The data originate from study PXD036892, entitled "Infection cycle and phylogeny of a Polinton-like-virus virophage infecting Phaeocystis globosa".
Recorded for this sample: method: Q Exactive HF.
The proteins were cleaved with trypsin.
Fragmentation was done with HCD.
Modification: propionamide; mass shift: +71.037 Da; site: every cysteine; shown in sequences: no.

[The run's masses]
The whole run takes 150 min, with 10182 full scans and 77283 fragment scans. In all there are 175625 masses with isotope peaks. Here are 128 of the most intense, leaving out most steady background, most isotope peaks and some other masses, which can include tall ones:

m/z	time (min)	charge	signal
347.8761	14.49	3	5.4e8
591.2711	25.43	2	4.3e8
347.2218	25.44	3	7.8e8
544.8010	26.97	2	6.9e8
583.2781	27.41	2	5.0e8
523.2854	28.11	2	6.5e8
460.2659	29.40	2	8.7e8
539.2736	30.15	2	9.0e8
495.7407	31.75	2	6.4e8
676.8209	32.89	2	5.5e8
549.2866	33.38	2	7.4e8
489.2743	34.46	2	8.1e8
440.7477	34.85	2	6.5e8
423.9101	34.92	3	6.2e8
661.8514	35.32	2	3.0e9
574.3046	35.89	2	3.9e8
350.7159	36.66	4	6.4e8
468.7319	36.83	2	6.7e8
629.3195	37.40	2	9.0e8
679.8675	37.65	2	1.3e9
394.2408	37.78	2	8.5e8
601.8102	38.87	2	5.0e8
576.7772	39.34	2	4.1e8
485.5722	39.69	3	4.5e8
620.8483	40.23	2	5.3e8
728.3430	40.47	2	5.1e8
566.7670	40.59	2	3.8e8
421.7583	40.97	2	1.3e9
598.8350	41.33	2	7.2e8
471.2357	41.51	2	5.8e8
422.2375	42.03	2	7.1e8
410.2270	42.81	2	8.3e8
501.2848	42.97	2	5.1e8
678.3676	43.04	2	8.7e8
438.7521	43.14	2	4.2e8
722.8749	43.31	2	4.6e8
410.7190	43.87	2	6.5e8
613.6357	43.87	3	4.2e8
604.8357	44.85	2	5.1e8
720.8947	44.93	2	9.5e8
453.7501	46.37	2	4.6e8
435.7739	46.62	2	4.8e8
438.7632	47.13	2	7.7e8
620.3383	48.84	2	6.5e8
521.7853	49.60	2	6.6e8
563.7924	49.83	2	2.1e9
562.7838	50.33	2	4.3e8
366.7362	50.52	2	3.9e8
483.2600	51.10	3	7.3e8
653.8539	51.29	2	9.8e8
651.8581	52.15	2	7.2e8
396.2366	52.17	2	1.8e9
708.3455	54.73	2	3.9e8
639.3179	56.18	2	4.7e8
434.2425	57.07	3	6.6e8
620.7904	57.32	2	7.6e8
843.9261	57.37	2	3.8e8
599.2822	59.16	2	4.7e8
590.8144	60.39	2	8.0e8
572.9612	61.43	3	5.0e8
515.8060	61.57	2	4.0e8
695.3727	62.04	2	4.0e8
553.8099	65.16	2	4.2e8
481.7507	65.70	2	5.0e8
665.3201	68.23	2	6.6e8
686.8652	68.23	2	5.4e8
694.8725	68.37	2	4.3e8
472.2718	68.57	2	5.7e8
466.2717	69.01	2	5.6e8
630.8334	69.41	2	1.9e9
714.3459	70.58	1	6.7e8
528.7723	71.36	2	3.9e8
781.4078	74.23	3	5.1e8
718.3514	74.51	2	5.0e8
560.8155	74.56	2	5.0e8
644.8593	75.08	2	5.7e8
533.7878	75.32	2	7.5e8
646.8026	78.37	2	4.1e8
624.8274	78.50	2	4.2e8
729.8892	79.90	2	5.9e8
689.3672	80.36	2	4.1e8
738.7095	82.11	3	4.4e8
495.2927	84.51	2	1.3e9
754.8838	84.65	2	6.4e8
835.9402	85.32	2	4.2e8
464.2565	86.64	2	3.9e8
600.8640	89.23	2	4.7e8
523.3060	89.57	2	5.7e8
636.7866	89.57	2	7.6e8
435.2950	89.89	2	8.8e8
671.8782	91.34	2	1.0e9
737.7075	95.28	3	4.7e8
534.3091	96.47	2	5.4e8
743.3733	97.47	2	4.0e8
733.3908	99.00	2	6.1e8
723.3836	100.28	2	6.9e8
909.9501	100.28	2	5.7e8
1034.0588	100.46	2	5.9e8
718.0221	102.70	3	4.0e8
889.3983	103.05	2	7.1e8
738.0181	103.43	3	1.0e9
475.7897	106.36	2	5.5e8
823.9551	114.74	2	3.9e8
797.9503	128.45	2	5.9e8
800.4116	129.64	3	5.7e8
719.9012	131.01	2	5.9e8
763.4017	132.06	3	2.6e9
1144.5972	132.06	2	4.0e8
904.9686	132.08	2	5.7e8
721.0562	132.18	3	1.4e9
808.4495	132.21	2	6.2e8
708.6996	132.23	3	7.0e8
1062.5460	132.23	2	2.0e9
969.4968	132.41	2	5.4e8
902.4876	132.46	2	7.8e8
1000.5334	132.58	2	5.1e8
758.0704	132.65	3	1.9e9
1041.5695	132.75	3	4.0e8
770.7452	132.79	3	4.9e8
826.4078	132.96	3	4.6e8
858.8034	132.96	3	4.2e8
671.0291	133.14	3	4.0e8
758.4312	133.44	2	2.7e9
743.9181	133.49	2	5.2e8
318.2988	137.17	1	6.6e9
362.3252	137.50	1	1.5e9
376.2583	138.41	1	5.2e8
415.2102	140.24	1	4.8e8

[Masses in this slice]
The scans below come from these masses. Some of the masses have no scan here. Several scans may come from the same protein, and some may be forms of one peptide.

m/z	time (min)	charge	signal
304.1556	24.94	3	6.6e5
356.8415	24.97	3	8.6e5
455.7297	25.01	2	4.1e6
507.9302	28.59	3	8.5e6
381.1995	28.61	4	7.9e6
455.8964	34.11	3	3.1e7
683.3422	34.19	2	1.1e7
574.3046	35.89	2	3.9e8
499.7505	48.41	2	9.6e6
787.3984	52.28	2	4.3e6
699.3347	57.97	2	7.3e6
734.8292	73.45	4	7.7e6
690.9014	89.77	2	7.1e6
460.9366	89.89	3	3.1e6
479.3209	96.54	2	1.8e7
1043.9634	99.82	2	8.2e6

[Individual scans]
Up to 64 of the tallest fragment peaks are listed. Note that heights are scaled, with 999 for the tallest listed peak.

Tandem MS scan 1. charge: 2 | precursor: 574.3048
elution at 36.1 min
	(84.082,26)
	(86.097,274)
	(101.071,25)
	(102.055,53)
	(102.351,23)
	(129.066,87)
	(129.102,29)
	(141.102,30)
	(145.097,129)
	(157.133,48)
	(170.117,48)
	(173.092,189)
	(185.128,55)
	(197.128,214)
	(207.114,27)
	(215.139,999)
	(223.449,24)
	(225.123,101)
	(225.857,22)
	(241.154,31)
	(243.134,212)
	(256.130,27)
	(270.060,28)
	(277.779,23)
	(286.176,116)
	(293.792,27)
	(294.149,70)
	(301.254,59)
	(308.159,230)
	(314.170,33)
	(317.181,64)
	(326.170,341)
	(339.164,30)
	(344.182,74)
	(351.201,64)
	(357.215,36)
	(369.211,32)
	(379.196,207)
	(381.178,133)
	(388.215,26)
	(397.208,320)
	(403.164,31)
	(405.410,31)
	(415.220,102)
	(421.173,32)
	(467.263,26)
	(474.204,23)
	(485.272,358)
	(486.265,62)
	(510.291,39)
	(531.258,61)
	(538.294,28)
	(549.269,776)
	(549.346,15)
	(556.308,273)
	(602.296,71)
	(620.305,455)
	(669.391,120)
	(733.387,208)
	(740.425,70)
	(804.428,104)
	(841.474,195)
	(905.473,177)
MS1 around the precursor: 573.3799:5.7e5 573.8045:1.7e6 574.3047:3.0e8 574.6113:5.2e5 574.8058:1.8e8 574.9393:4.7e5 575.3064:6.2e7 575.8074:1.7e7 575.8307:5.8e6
Putative IDs:
* EITALAPASM[Oxidation]K (prob. 65%)
* ELTALAPASM[Oxidation]K (prob. 35%)
Leucine and isoleucine cannot be told apart here.
From: Actin (PANT1444_LOCUS18605, A0A6T7U5C1, Phaeocystis antarctica)
Peak annotations under the best match: [(84.082, "imm. K-NH3"), (86.097, "imm. L/I"), (102.055, "a1"), (129.102, "y1-H2O"), (145.097, "TA-CO internal"), (157.133, "AL-CO internal"), (173.092, "TA internal"), (185.128, "AL internal"), (215.139, "a2"), (225.123, "b2-H2O"), (243.134, "b2"), (256.130, "PAS internal"), (286.176, "ITA internal"), (294.149, "y2"), (317.181, "y3-CH4SO"), (326.170, "b3-H2O"), (344.182, "b3"), (357.215, "TALA internal"), (381.178, "y3"), (397.208, "b4-H2O"), (403.164, "PASM[Oxidation] internal"), (415.220, "b4"), (485.272, "y5-CH4SO"), (510.291, "b5-H2O"), (531.258, "y5-H2O"), (549.269, "y5"), (556.308, "y6-CH4SO"), (602.296, "y6-H2O"), (620.305, "y6"), (669.391, "y7-CH4SO"), (733.387, "y7"), (740.425, "y8-CH4SO"), (804.428, "y8"), (841.474, "y9-CH4SO"), (905.473, "y9")]

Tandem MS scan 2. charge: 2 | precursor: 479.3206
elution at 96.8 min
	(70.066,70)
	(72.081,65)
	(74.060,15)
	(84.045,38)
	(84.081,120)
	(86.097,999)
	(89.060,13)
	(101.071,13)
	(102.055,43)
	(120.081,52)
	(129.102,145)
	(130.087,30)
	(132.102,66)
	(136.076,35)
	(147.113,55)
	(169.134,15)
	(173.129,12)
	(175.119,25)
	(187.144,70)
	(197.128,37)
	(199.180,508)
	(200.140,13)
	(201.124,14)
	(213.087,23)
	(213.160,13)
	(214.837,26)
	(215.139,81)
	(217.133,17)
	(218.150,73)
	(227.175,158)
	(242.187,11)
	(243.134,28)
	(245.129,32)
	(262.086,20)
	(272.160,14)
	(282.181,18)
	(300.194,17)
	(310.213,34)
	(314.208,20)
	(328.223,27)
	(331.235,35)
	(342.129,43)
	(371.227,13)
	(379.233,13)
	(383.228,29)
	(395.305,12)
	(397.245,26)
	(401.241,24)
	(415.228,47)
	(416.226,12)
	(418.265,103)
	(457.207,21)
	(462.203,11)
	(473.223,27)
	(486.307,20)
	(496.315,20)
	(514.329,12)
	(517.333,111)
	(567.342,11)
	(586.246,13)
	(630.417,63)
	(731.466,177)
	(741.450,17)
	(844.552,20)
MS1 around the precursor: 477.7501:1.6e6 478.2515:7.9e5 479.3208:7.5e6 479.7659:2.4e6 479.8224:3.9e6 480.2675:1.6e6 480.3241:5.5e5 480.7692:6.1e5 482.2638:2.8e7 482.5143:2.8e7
Putative IDs:
* LLTLVSLAK (prob. 99%)
From: PCI domain-containing protein (PANT1444_LOCUS991, A0A7S0DX25, Phaeocystis antarctica)
Peak annotations: [(72.081, "imm. V"), (74.060, "imm. T"), (84.081, "imm. K-NH3"), (86.097, "imm. L/I"), (129.102, "y1-H2O"), (130.087, "y1-NH3"), (147.113, "y1"), (187.144, "LT-CO internal"), (197.128, "LT-H2O internal"), (199.180, "a2"), (200.140, "y2-H2O"), (201.124, "y2-NH3"), (213.160, "LV internal"), (215.139, "LT internal"), (218.150, "y2"), (227.175, "b2"), (272.160, "SLA internal"), (282.181, "LVS-H2O internal"), (300.194, "LVS internal"), (310.213, "b3-H2O"), (314.208, "y3-NH3"), (328.223, "b3"), (331.235, "y3"), (371.227, "VSLA internal"), (401.241, "y4-NH3"), (418.265, "y4"), (517.333, "y5"), (630.417, "y6"), (731.466, "y7"), (844.552, "y8")]

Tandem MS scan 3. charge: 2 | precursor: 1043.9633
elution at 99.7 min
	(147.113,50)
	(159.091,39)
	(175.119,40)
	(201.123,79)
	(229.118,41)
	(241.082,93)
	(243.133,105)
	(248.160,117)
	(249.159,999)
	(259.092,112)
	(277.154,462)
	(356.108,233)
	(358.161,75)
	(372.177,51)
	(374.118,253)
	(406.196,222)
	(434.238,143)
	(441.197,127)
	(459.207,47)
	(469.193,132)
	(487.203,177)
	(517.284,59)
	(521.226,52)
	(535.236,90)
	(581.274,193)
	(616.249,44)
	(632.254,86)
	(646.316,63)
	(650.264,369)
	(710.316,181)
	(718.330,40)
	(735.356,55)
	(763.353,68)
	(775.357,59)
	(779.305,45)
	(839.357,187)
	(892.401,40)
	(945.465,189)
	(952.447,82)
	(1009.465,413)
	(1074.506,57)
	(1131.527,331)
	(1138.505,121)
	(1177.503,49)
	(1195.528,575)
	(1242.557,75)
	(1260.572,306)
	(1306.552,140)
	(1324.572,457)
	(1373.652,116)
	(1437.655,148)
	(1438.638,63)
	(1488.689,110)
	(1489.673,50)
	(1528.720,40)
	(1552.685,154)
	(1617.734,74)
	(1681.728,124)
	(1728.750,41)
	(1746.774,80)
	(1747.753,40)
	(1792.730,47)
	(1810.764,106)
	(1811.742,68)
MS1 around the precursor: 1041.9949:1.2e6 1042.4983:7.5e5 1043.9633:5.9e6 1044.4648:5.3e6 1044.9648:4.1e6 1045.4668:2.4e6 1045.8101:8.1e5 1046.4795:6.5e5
Putative IDs: no reliable match

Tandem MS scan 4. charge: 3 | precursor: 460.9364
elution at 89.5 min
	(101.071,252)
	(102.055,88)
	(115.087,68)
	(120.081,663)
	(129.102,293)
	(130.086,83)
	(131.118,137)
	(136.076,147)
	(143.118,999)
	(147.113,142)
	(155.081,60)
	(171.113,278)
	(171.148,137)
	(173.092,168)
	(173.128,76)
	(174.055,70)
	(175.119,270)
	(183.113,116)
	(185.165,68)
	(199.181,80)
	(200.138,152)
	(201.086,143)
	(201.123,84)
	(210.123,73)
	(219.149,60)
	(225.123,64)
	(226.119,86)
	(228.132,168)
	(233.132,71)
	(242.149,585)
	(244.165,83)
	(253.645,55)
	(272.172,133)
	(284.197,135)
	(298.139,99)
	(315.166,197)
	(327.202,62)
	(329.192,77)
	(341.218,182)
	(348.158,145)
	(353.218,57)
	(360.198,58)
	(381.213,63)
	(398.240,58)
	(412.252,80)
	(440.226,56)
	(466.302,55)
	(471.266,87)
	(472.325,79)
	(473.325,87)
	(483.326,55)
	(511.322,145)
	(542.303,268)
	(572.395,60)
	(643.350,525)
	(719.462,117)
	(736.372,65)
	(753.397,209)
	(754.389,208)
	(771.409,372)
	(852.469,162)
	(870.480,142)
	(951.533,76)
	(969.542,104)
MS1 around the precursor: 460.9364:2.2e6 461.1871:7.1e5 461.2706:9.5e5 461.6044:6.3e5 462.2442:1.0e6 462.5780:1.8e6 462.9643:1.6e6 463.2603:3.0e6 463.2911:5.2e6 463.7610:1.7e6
Putative IDs:
* GLLQVVQTARPQA (prob. 99%)
From: PCI domain-containing protein (PANT1444_LOCUS991, A0A7S0DX25, Phaeocystis antarctica)
Peak annotations: [(101.071, "imm. Q"), (143.118, "a2"), (155.081, "TA-H2O internal"), (171.113, "b2"), (173.092, "TA internal"), (200.138, "QV-CO internal"), (201.086, "y2-NH3"), (226.119, "PQ internal"), (228.132, "QV internal"), (242.149, "LQ internal"), (284.197, "b3"), (298.139, "y3-NH3"), (315.166, "y3"), (327.202, "QVV internal"), (329.192, "TAR internal"), (341.218, "LQV internal"), (412.252, "b4"), (471.266, "y4"), (483.326, "a5"), (511.322, "b5"), (542.303, "y5"), (643.350, "y6"), (753.397, "y7-H2O"), (754.389, "y7-NH3"), (771.409, "y7"), (852.469, "y8-H2O"), (870.480, "y8"), (951.533, "y9-H2O"), (969.542, "y9")]

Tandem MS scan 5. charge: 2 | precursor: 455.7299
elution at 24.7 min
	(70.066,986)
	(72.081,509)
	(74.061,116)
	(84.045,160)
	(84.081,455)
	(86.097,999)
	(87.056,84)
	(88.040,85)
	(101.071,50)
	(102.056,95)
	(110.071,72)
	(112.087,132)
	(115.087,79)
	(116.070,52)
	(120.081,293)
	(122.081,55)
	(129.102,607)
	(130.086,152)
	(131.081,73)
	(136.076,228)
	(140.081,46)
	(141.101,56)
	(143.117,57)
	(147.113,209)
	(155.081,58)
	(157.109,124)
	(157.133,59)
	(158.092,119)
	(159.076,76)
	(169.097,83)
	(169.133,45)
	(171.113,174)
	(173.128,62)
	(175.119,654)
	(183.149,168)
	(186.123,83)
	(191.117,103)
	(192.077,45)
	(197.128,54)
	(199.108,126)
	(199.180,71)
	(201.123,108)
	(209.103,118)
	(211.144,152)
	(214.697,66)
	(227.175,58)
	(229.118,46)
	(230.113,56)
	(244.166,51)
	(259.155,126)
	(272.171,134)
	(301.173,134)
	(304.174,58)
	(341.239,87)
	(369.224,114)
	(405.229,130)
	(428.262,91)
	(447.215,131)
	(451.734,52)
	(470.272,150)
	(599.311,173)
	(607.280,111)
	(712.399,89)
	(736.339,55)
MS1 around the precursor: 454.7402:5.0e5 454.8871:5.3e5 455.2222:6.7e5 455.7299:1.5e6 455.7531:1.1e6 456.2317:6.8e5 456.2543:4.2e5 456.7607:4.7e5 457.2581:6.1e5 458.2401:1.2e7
Putative IDs:
* RFPGYDR (prob. 75%)
From: Large ribosomal subunit protein uL18 C-terminal eukaryotes domain-containing protein (PANT1444_LOCUS8845, A0A7S0EHJ8, Phaeocystis antarctica), if the peptide is right
Peak annotations: [(70.066, "imm. P"), (88.040, "imm. D"), (112.087, "imm. R-NH3"), (120.081, "imm. F"), (136.076, "imm. Y"), (157.109, "y1-H2O"), (158.092, "y1-NH3"), (175.119, "y1"), (304.174, "b2"), (447.215, "precursor-NH3²⁺"), (607.280, "y5"), (736.339, "b6")]

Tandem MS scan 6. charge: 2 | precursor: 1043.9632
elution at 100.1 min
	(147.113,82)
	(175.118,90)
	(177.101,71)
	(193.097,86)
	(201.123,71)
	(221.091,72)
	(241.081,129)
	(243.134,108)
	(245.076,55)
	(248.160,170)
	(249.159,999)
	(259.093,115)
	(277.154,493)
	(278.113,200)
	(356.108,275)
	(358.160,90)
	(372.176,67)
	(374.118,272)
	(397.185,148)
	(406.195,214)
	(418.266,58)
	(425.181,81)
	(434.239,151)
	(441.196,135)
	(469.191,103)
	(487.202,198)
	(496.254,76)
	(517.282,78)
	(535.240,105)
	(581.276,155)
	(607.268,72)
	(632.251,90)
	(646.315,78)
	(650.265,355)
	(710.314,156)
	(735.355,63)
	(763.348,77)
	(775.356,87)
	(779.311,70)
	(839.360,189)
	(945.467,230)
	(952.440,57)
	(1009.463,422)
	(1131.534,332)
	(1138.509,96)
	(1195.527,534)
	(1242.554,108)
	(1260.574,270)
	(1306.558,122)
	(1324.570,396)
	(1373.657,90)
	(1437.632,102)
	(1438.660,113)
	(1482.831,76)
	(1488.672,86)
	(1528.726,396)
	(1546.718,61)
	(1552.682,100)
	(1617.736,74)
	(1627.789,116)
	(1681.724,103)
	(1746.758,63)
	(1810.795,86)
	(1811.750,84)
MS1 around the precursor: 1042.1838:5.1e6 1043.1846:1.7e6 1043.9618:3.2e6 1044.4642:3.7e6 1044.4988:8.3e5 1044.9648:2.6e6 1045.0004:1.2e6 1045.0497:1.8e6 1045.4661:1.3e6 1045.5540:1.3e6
Putative IDs: no confident match

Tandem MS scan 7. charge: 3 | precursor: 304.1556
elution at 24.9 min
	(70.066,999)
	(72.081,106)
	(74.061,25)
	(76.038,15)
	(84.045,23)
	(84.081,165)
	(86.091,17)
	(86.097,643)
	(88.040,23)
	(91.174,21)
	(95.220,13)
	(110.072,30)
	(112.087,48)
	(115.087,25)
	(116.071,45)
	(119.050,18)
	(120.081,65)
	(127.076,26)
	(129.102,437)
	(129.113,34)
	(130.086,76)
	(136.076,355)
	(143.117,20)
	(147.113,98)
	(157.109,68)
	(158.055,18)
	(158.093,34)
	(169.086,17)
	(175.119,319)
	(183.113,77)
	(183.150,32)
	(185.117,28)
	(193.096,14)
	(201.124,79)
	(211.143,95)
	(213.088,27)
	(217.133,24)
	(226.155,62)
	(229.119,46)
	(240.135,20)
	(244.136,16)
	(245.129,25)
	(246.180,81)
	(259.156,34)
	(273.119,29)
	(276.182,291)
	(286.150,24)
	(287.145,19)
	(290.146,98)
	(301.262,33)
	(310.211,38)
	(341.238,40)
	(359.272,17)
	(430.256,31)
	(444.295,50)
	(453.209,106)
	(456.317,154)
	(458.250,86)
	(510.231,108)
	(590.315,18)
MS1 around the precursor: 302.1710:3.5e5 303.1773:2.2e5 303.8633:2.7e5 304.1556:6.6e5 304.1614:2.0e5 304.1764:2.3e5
Putative IDs:
* RFPGYDR (prob. 95%)
From: Large ribosomal subunit protein uL18 C-terminal eukaryotes domain-containing protein (PANT1444_LOCUS8845, A0A7S0EHJ8, Phaeocystis antarctica)
Peak annotations: [(70.066, "imm. P"), (88.040, "imm. D"), (112.087, "imm. R-NH3"), (120.081, "imm. F"), (129.113, "a1"), (136.076, "imm. Y"), (157.109, "y1-H2O"), (158.093, "y1-NH3"), (175.119, "y1"), (217.133, "FP-CO internal"), (245.129, "FP internal"), (273.119, "y2-NH3"), (276.182, "a2"), (290.146, "y2"), (430.256, "a4"), (453.209, "y3"), (458.250, "b4"), (510.231, "y4")]

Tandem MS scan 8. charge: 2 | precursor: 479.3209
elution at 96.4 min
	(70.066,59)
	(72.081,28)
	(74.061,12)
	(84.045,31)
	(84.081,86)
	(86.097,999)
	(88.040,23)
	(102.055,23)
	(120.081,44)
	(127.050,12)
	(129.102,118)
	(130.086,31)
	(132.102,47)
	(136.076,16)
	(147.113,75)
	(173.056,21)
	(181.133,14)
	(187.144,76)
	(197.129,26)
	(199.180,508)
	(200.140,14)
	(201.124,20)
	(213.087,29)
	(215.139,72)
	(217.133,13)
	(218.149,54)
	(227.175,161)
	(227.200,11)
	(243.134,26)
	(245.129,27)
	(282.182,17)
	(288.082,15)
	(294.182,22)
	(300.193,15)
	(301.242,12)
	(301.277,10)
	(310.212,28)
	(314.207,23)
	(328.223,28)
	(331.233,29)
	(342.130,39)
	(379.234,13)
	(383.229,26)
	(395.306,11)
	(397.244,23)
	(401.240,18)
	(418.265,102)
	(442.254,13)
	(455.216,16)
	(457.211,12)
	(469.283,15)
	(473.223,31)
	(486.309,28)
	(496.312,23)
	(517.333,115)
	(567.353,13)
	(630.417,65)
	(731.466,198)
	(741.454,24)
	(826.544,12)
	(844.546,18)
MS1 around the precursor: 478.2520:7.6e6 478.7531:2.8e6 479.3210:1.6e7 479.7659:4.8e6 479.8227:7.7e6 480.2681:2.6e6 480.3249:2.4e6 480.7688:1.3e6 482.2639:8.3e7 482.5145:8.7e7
The same precursor as scan 2 and at about the same time. Shared peaks include that scan's y1, y2, y3, y4, y5, y6, y7 and y8.
Putative IDs:
* LLTLVSLAK (prob. 99%)
From: PCI domain-containing protein (PANT1444_LOCUS991, A0A7S0DX25, Phaeocystis antarctica)
Peak annotations: [(72.081, "imm. V"), (74.061, "imm. T"), (84.081, "imm. K-NH3"), (86.097, "imm. L/I"), (129.102, "y1-H2O"), (130.086, "y1-NH3"), (147.113, "y1"), (187.144, "LT-CO internal"), (197.129, "LT-H2O internal"), (199.180, "a2"), (200.140, "y2-H2O"), (201.124, "y2-NH3"), (215.139, "LT internal"), (218.149, "y2"), (227.175, "b2"), (282.182, "LVS-H2O internal"), (300.193, "LVS internal"), (310.212, "b3-H2O"), (314.207, "y3-NH3"), (328.223, "b3"), (331.233, "y3"), (401.240, "y4-NH3"), (418.265, "y4"), (517.333, "y5"), (630.417, "y6"), (731.466, "y7"), (826.544, "y8-H2O"), (844.546, "y8")]

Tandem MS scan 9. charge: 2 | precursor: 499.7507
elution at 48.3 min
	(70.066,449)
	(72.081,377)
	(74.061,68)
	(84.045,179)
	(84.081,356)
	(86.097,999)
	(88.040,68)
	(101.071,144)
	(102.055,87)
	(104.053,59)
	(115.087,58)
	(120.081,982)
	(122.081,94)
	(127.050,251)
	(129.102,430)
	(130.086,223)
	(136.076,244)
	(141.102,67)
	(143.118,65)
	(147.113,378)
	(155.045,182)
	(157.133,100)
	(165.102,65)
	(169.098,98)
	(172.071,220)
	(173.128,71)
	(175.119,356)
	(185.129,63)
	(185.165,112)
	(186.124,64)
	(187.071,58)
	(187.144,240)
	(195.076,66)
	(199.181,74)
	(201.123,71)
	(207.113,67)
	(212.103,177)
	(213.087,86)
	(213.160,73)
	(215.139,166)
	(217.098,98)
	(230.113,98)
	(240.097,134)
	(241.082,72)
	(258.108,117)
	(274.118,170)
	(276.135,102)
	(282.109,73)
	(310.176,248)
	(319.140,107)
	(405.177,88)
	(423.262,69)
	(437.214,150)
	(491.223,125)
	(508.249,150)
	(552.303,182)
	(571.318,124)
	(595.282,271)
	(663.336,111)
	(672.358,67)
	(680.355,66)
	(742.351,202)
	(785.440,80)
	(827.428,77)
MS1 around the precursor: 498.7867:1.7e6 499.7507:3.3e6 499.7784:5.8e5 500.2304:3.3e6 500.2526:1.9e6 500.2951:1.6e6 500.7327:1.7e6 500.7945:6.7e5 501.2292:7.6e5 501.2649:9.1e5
Putative IDs:
* GNFQELYK (prob. 99%)
From: PCI domain-containing protein (PANT1444_LOCUS991, A0A7S0DX25, Phaeocystis antarctica)
Peak annotations: [(84.045, "imm. E-H2O"), (84.081, "imm. K-NH3"), (86.097, "imm. L/I"), (101.071, "imm. Q"), (102.055, "imm. E"), (120.081, "imm. F"), (129.102, "y1-H2O"), (130.086, "y1-NH3"), (136.076, "imm. Y"), (147.113, "y1"), (155.045, "b2-NH3"), (172.071, "b2"), (310.176, "y2"), (319.140, "b3"), (405.177, "FQE internal"), (423.262, "y3"), (552.303, "y4"), (663.336, "y5-NH3"), (680.355, "y5"), (827.428, "y6")]

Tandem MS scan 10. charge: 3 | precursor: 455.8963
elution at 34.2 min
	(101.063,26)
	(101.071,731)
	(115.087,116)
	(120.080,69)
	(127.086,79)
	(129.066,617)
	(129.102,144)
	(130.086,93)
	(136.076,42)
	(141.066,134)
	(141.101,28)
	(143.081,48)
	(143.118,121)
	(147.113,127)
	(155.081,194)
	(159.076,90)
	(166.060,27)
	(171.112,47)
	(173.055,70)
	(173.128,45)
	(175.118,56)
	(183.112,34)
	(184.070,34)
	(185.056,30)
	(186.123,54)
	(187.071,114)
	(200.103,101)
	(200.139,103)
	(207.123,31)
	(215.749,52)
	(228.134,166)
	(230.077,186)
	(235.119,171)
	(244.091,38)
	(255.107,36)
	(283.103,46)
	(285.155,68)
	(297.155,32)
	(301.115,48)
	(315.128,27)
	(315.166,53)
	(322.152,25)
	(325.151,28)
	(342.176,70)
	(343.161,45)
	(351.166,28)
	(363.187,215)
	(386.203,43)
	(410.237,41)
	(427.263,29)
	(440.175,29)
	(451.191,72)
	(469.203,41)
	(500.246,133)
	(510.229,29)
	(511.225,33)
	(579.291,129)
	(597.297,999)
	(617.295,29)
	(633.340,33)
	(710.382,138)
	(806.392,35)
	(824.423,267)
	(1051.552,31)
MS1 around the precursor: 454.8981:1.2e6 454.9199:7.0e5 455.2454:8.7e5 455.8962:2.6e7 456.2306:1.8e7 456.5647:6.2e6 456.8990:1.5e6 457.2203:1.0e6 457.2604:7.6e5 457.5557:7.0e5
Putative IDs:
* GAADGGLNIPHSEK (prob. 99%)
From: Large ribosomal subunit protein uL18 C-terminal eukaryotes domain-containing protein (PANT1444_LOCUS8845, A0A7S0EHJ8, Phaeocystis antarctica)
Peak annotations: [(101.071, "a2"), (115.087, "AA-CO internal"), (129.066, "b2"), (129.102, "y1-H2O"), (130.086, "y1-NH3"), (143.081, "AA internal"), (143.118, "GL-CO internal"), (147.113, "y1"), (159.076, "AD-CO internal"), (171.112, "GL internal"), (173.055, "DG internal"), (187.071, "AD internal"), (200.103, "b3"), (200.139, "LN-CO internal"), (207.123, "PH-CO internal"), (228.134, "LN internal"), (230.077, "DGG internal"), (235.119, "PH internal"), (244.091, "ADG internal"), (285.155, "GLN internal"), (301.115, "ADGG internal"), (315.128, "b4"), (322.152, "PHS internal"), (342.176, "GGLN internal"), (343.161, "DGGL internal"), (363.187, "y3"), (451.191, "PHSE internal"), (500.246, "y4"), (579.291, "y5-H2O"), (597.297, "y5"), (710.382, "y6"), (824.423, "y7"), (1051.552, "y10")]

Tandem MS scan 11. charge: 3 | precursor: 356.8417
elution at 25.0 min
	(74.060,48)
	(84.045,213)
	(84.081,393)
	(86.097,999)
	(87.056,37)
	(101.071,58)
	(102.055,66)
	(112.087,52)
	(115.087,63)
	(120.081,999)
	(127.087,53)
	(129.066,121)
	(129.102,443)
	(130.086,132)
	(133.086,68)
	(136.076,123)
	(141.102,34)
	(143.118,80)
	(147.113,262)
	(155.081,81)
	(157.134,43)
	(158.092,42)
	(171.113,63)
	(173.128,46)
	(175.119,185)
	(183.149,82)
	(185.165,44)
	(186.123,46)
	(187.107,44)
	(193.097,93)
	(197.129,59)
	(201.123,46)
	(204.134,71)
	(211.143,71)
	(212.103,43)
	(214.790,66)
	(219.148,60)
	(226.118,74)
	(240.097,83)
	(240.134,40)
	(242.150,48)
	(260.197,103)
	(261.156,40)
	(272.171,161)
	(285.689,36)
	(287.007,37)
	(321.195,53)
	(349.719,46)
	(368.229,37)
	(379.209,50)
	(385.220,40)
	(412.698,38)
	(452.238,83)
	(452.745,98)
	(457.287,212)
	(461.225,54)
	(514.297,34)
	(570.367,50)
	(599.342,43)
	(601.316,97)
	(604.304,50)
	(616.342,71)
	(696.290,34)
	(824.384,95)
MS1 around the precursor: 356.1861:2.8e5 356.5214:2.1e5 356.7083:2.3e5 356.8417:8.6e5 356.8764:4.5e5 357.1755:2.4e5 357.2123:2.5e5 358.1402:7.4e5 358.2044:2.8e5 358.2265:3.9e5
Putative IDs:
* FPGYDREGK (prob. 80%)
From: Large ribosomal subunit protein uL18 C-terminal eukaryotes domain-containing protein (PANT1444_LOCUS8845, A0A7S0EHJ8, Phaeocystis antarctica), if the peptide is right
Peak annotations: [(74.060, "y1²⁺"), (84.045, "imm. E-H2O"), (84.081, "imm. K-NH3"), (102.055, "imm. E"), (112.087, "imm. R-NH3"), (120.081, "imm. F"), (129.102, "y1-H2O"), (130.086, "y1-NH3"), (136.076, "imm. Y"), (147.113, "y1"), (186.123, "y2-H2O"), (187.107, "y2-NH3"), (204.134, "y2"), (412.698, "y7²⁺"), (461.225, "y8²⁺"), (604.304, "y5"), (824.384, "y7")]

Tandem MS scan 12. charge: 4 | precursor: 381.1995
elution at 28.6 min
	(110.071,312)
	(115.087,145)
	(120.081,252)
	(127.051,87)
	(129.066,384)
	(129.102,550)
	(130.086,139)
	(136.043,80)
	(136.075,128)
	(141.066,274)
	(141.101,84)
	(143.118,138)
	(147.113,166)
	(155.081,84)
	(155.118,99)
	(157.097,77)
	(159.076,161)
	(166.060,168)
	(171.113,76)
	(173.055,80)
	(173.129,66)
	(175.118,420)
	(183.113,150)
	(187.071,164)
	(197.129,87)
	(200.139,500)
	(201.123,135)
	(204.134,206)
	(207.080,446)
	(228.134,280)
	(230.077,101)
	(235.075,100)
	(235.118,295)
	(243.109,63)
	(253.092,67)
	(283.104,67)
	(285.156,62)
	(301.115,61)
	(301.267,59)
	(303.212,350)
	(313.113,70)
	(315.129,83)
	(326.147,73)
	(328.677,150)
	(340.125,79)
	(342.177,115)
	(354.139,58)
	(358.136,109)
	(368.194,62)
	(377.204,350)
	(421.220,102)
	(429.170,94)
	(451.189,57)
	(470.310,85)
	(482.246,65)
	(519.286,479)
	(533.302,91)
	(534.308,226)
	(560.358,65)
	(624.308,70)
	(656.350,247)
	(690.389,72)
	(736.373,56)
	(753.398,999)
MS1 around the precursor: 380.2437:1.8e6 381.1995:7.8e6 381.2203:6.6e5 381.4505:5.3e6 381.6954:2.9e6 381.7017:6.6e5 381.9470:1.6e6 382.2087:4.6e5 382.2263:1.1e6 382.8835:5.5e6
Against scan 10, this peptide measures about 156.10 Da heavier. Shared peaks include scan 10's b2 and b4. Moved by the same mass: that scan's y1 to 303.212 (y2 here), y3 to 519.286 (y4 here), y4 to 656.350 (y5 here), y5 to 753.398 (y6 here).
Putative IDs:
* GAADGGLNIPHSEKR (prob. 99%)
From: Large ribosomal subunit protein uL18 C-terminal eukaryotes domain-containing protein (PANT1444_LOCUS8845, A0A7S0EHJ8, Phaeocystis antarctica)
Peak annotations: [(110.071, "imm. H"), (129.066, "b2"), (175.118, "y1"), (228.134, "GGL internal"), (230.077, "DGG internal"), (285.156, "GLN internal"), (301.115, "ADGG internal"), (303.212, "y2"), (315.129, "b4"), (328.677, "y5²⁺"), (342.177, "GGLN internal"), (354.139, "b5-H2O"), (368.194, "y6-H2O²⁺"), (377.204, "y6²⁺"), (429.170, "b6"), (451.189, "PHSE internal"), (482.246, "y8-NH3²⁺"), (519.286, "y4"), (656.350, "y5"), (736.373, "y6-NH3"), (753.398, "y6")]

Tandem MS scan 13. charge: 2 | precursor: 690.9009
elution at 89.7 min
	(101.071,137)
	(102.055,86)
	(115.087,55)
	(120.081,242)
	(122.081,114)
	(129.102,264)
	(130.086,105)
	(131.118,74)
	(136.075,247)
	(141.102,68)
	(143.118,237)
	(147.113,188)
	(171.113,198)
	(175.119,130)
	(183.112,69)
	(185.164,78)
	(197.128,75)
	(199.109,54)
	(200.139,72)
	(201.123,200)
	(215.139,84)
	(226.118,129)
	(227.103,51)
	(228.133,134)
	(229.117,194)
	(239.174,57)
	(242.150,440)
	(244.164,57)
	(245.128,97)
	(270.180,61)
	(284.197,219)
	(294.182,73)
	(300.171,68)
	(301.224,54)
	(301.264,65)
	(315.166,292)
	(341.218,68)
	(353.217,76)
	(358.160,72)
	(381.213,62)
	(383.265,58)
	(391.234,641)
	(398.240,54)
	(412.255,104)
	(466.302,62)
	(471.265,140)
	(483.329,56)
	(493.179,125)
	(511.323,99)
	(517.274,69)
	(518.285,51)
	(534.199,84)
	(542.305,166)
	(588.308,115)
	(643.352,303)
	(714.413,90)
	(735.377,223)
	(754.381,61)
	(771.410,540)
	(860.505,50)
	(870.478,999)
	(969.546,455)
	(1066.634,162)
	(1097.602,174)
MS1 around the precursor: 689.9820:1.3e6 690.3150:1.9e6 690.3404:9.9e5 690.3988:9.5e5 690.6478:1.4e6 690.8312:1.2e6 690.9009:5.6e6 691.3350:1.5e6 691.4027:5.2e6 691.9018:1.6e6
Same neutral mass as scan 4, in a different charge state and at about the same time. Shared peaks include that scan's b5, y3, y4, y5, y6, y7, y8 and y9.
Putative IDs:
* GLLQVVQTARPQA (prob. 99%)
From: PCI domain-containing protein (PANT1444_LOCUS991, A0A7S0DX25, Phaeocystis antarctica)
Peak annotations: [(101.071, "imm. Q"), (143.118, "a2"), (171.113, "b2"), (200.139, "QV-CO internal"), (226.118, "PQ internal"), (228.133, "QV internal"), (242.150, "LQ internal"), (284.197, "b3"), (315.166, "y3"), (341.218, "LQV internal"), (412.255, "b4"), (471.265, "y4"), (483.329, "a5"), (511.323, "b5"), (542.305, "y5"), (643.352, "y6"), (754.381, "y7-NH3"), (771.410, "y7"), (870.478, "y8"), (969.546, "y9"), (1066.634, "b10"), (1097.602, "y10")]

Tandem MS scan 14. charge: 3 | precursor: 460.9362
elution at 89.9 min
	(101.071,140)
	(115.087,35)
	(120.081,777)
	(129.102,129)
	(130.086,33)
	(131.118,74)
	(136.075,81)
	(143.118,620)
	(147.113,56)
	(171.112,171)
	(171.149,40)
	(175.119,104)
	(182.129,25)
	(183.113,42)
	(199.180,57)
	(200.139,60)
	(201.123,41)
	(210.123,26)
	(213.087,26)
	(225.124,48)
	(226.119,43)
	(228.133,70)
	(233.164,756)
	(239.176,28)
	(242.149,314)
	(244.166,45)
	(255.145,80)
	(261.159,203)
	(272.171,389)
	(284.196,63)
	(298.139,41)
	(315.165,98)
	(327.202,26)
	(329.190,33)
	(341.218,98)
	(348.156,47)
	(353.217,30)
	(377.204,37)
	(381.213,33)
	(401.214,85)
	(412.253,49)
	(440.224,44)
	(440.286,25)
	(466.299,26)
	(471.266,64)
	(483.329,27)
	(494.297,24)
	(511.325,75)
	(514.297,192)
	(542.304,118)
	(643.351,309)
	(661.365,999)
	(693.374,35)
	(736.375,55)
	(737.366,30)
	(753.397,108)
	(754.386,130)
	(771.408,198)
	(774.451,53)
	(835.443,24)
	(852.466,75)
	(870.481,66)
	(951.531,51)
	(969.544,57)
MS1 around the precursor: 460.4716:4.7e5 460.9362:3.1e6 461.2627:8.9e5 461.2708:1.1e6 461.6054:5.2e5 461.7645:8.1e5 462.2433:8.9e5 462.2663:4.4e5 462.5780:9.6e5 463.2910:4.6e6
The same neutral mass as scan 13, at another charge and at about the same time. Shared peaks include scan 13's b5, y3, y4, y5, y6, y7, y8 and y9.
Putative IDs:
* GLLQVVQTARPQA (prob. 99%)
From: PCI domain-containing protein (PANT1444_LOCUS991, A0A7S0DX25, Phaeocystis antarctica)
Peak annotations: [(101.071, "imm. Q"), (143.118, "a2"), (171.112, "b2"), (284.196, "b3"), (298.139, "y3-NH3"), (315.165, "y3"), (327.202, "QVV internal"), (329.190, "TAR internal"), (341.218, "LQV internal"), (377.204, "y7-H2O²⁺"), (412.253, "b4"), (440.286, "LQVV internal"), (471.266, "y4"), (483.329, "a5"), (494.297, "b5-NH3"), (511.325, "b5"), (542.304, "y5"), (643.351, "y6"), (753.397, "y7-H2O"), (754.386, "y7-NH3"), (771.408, "y7"), (852.466, "y8-H2O"), (870.481, "y8"), (951.531, "y9-H2O"), (969.544, "y9")]

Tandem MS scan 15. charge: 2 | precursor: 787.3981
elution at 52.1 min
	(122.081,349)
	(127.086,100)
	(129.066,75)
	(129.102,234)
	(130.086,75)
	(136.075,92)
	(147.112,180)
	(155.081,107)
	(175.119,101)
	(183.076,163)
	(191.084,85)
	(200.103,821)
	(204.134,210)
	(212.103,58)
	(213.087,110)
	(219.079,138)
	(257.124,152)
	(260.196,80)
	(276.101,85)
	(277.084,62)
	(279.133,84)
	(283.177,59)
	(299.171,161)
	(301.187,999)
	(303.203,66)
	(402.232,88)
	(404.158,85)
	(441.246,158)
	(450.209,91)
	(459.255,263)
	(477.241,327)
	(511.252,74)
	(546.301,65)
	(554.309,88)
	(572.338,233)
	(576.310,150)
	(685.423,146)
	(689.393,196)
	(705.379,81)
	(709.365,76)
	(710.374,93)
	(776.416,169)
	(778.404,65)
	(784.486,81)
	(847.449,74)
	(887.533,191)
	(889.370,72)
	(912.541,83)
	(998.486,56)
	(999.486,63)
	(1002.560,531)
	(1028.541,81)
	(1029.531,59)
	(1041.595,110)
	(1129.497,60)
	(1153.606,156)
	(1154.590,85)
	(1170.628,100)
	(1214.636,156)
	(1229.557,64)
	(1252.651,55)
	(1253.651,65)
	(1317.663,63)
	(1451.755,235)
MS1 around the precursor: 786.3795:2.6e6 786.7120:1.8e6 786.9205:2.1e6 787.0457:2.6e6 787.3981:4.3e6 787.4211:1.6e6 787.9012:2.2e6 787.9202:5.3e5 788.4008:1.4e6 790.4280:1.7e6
Putative IDs:
* GAQM[Oxidation]EEQVIIGTPGK (prob. 99%)
From: RNA helicase (PANT1444_LOCUS10079, A0A7S0ELH3, Phaeocystis antarctica)
Peak annotations: [(129.066, "b2"), (129.102, "y1-H2O"), (130.086, "y1-NH3"), (147.112, "y1"), (204.134, "y2"), (257.124, "b3"), (283.177, "y3-H2O"), (301.187, "y3"), (402.232, "y4"), (404.158, "b4"), (441.246, "y5-H2O"), (459.255, "y5"), (572.338, "y6"), (685.423, "y7"), (778.404, "precursor-H2O²⁺"), (784.486, "y8"), (889.370, "b8"), (912.541, "y9"), (1041.595, "y10"), (1153.606, "y11-NH3"), (1170.628, "y11"), (1317.663, "y12")]

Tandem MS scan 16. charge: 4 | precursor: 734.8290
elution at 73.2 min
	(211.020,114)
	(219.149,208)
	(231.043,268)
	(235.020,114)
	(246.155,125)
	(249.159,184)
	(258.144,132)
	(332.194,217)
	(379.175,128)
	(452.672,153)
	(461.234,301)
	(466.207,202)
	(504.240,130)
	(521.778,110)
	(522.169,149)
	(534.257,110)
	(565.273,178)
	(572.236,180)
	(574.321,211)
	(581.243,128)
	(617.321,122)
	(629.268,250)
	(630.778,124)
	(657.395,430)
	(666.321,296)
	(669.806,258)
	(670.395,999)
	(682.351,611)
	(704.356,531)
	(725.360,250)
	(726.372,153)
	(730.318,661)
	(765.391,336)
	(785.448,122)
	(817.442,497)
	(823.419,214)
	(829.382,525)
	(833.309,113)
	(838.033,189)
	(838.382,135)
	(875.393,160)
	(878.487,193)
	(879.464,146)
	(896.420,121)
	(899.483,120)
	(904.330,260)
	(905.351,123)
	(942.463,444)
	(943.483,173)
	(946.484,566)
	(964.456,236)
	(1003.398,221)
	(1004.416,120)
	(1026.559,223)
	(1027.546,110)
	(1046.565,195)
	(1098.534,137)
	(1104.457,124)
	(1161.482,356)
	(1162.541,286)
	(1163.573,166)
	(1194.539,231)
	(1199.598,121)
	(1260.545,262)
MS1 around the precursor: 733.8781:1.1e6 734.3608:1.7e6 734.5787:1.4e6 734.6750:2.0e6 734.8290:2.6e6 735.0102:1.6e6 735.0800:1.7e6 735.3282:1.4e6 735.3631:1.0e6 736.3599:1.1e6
Putative IDs: unassigned

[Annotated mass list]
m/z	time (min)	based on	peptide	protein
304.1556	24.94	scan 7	RFPGYDR	Large ribosomal subunit protein uL18 C-terminal eukaryotes domain-containing protein (A0A7S0EHJ8)
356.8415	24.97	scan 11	FPGYDREGK (uncertain)	Large ribosomal subunit protein uL18 C-terminal eukaryotes domain-containing protein (A0A7S0EHJ8), if the peptide is right
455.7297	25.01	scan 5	RFPGYDR (uncertain)	Large ribosomal subunit protein uL18 C-terminal eukaryotes domain-containing protein (A0A7S0EHJ8), if the peptide is right
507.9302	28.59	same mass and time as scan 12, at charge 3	GAADGGLNIPHSEKR	Large ribosomal subunit protein uL18 C-terminal eukaryotes domain-containing protein (A0A7S0EHJ8)
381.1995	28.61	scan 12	GAADGGLNIPHSEKR	Large ribosomal subunit protein uL18 C-terminal eukaryotes domain-containing protein (A0A7S0EHJ8)
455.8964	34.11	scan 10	GAADGGLNIPHSEK	Large ribosomal subunit protein uL18 C-terminal eukaryotes domain-containing protein (A0A7S0EHJ8)
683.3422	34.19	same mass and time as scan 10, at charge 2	GAADGGLNIPHSEK	Large ribosomal subunit protein uL18 C-terminal eukaryotes domain-containing protein (A0A7S0EHJ8)
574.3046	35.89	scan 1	EITALAPASM[Oxidation]K (I or L uncertain)	Actin (A0A6T7U5C1)
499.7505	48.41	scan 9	GNFQELYK	PCI domain-containing protein (A0A7S0DX25)
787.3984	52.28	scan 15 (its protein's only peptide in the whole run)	GAQM[Oxidation]EEQVIIGTPGK	RNA helicase (A0A7S0ELH3) (rests on one peptide)
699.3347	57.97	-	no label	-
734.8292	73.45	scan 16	no label	-
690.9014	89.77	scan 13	GLLQVVQTARPQA	PCI domain-containing protein (A0A7S0DX25)
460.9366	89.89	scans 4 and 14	GLLQVVQTARPQA	PCI domain-containing protein (A0A7S0DX25)
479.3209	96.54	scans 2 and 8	LLTLVSLAK	PCI domain-containing protein (A0A7S0DX25)
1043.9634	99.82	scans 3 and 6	no label	-

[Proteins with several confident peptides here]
- Scans 2, 4, 8, 9, 13 and 14: 3 peptides of PCI domain-containing protein (PANT1444_LOCUS991, A0A7S0DX25, Phaeocystis antarctica). These scans cover residues 67-74, 321-329 and 405-417 of its 417 residues.
- Scans 7, 10 and 12: 3 peptides of Large ribosomal subunit protein uL18 C-terminal eukaryotes domain-containing protein (PANT1444_LOCUS8845, A0A7S0EHJ8, Phaeocystis antarctica). These scans cover residues 164-184 of its 304 residues. Scans 5 and 11 may belong here too.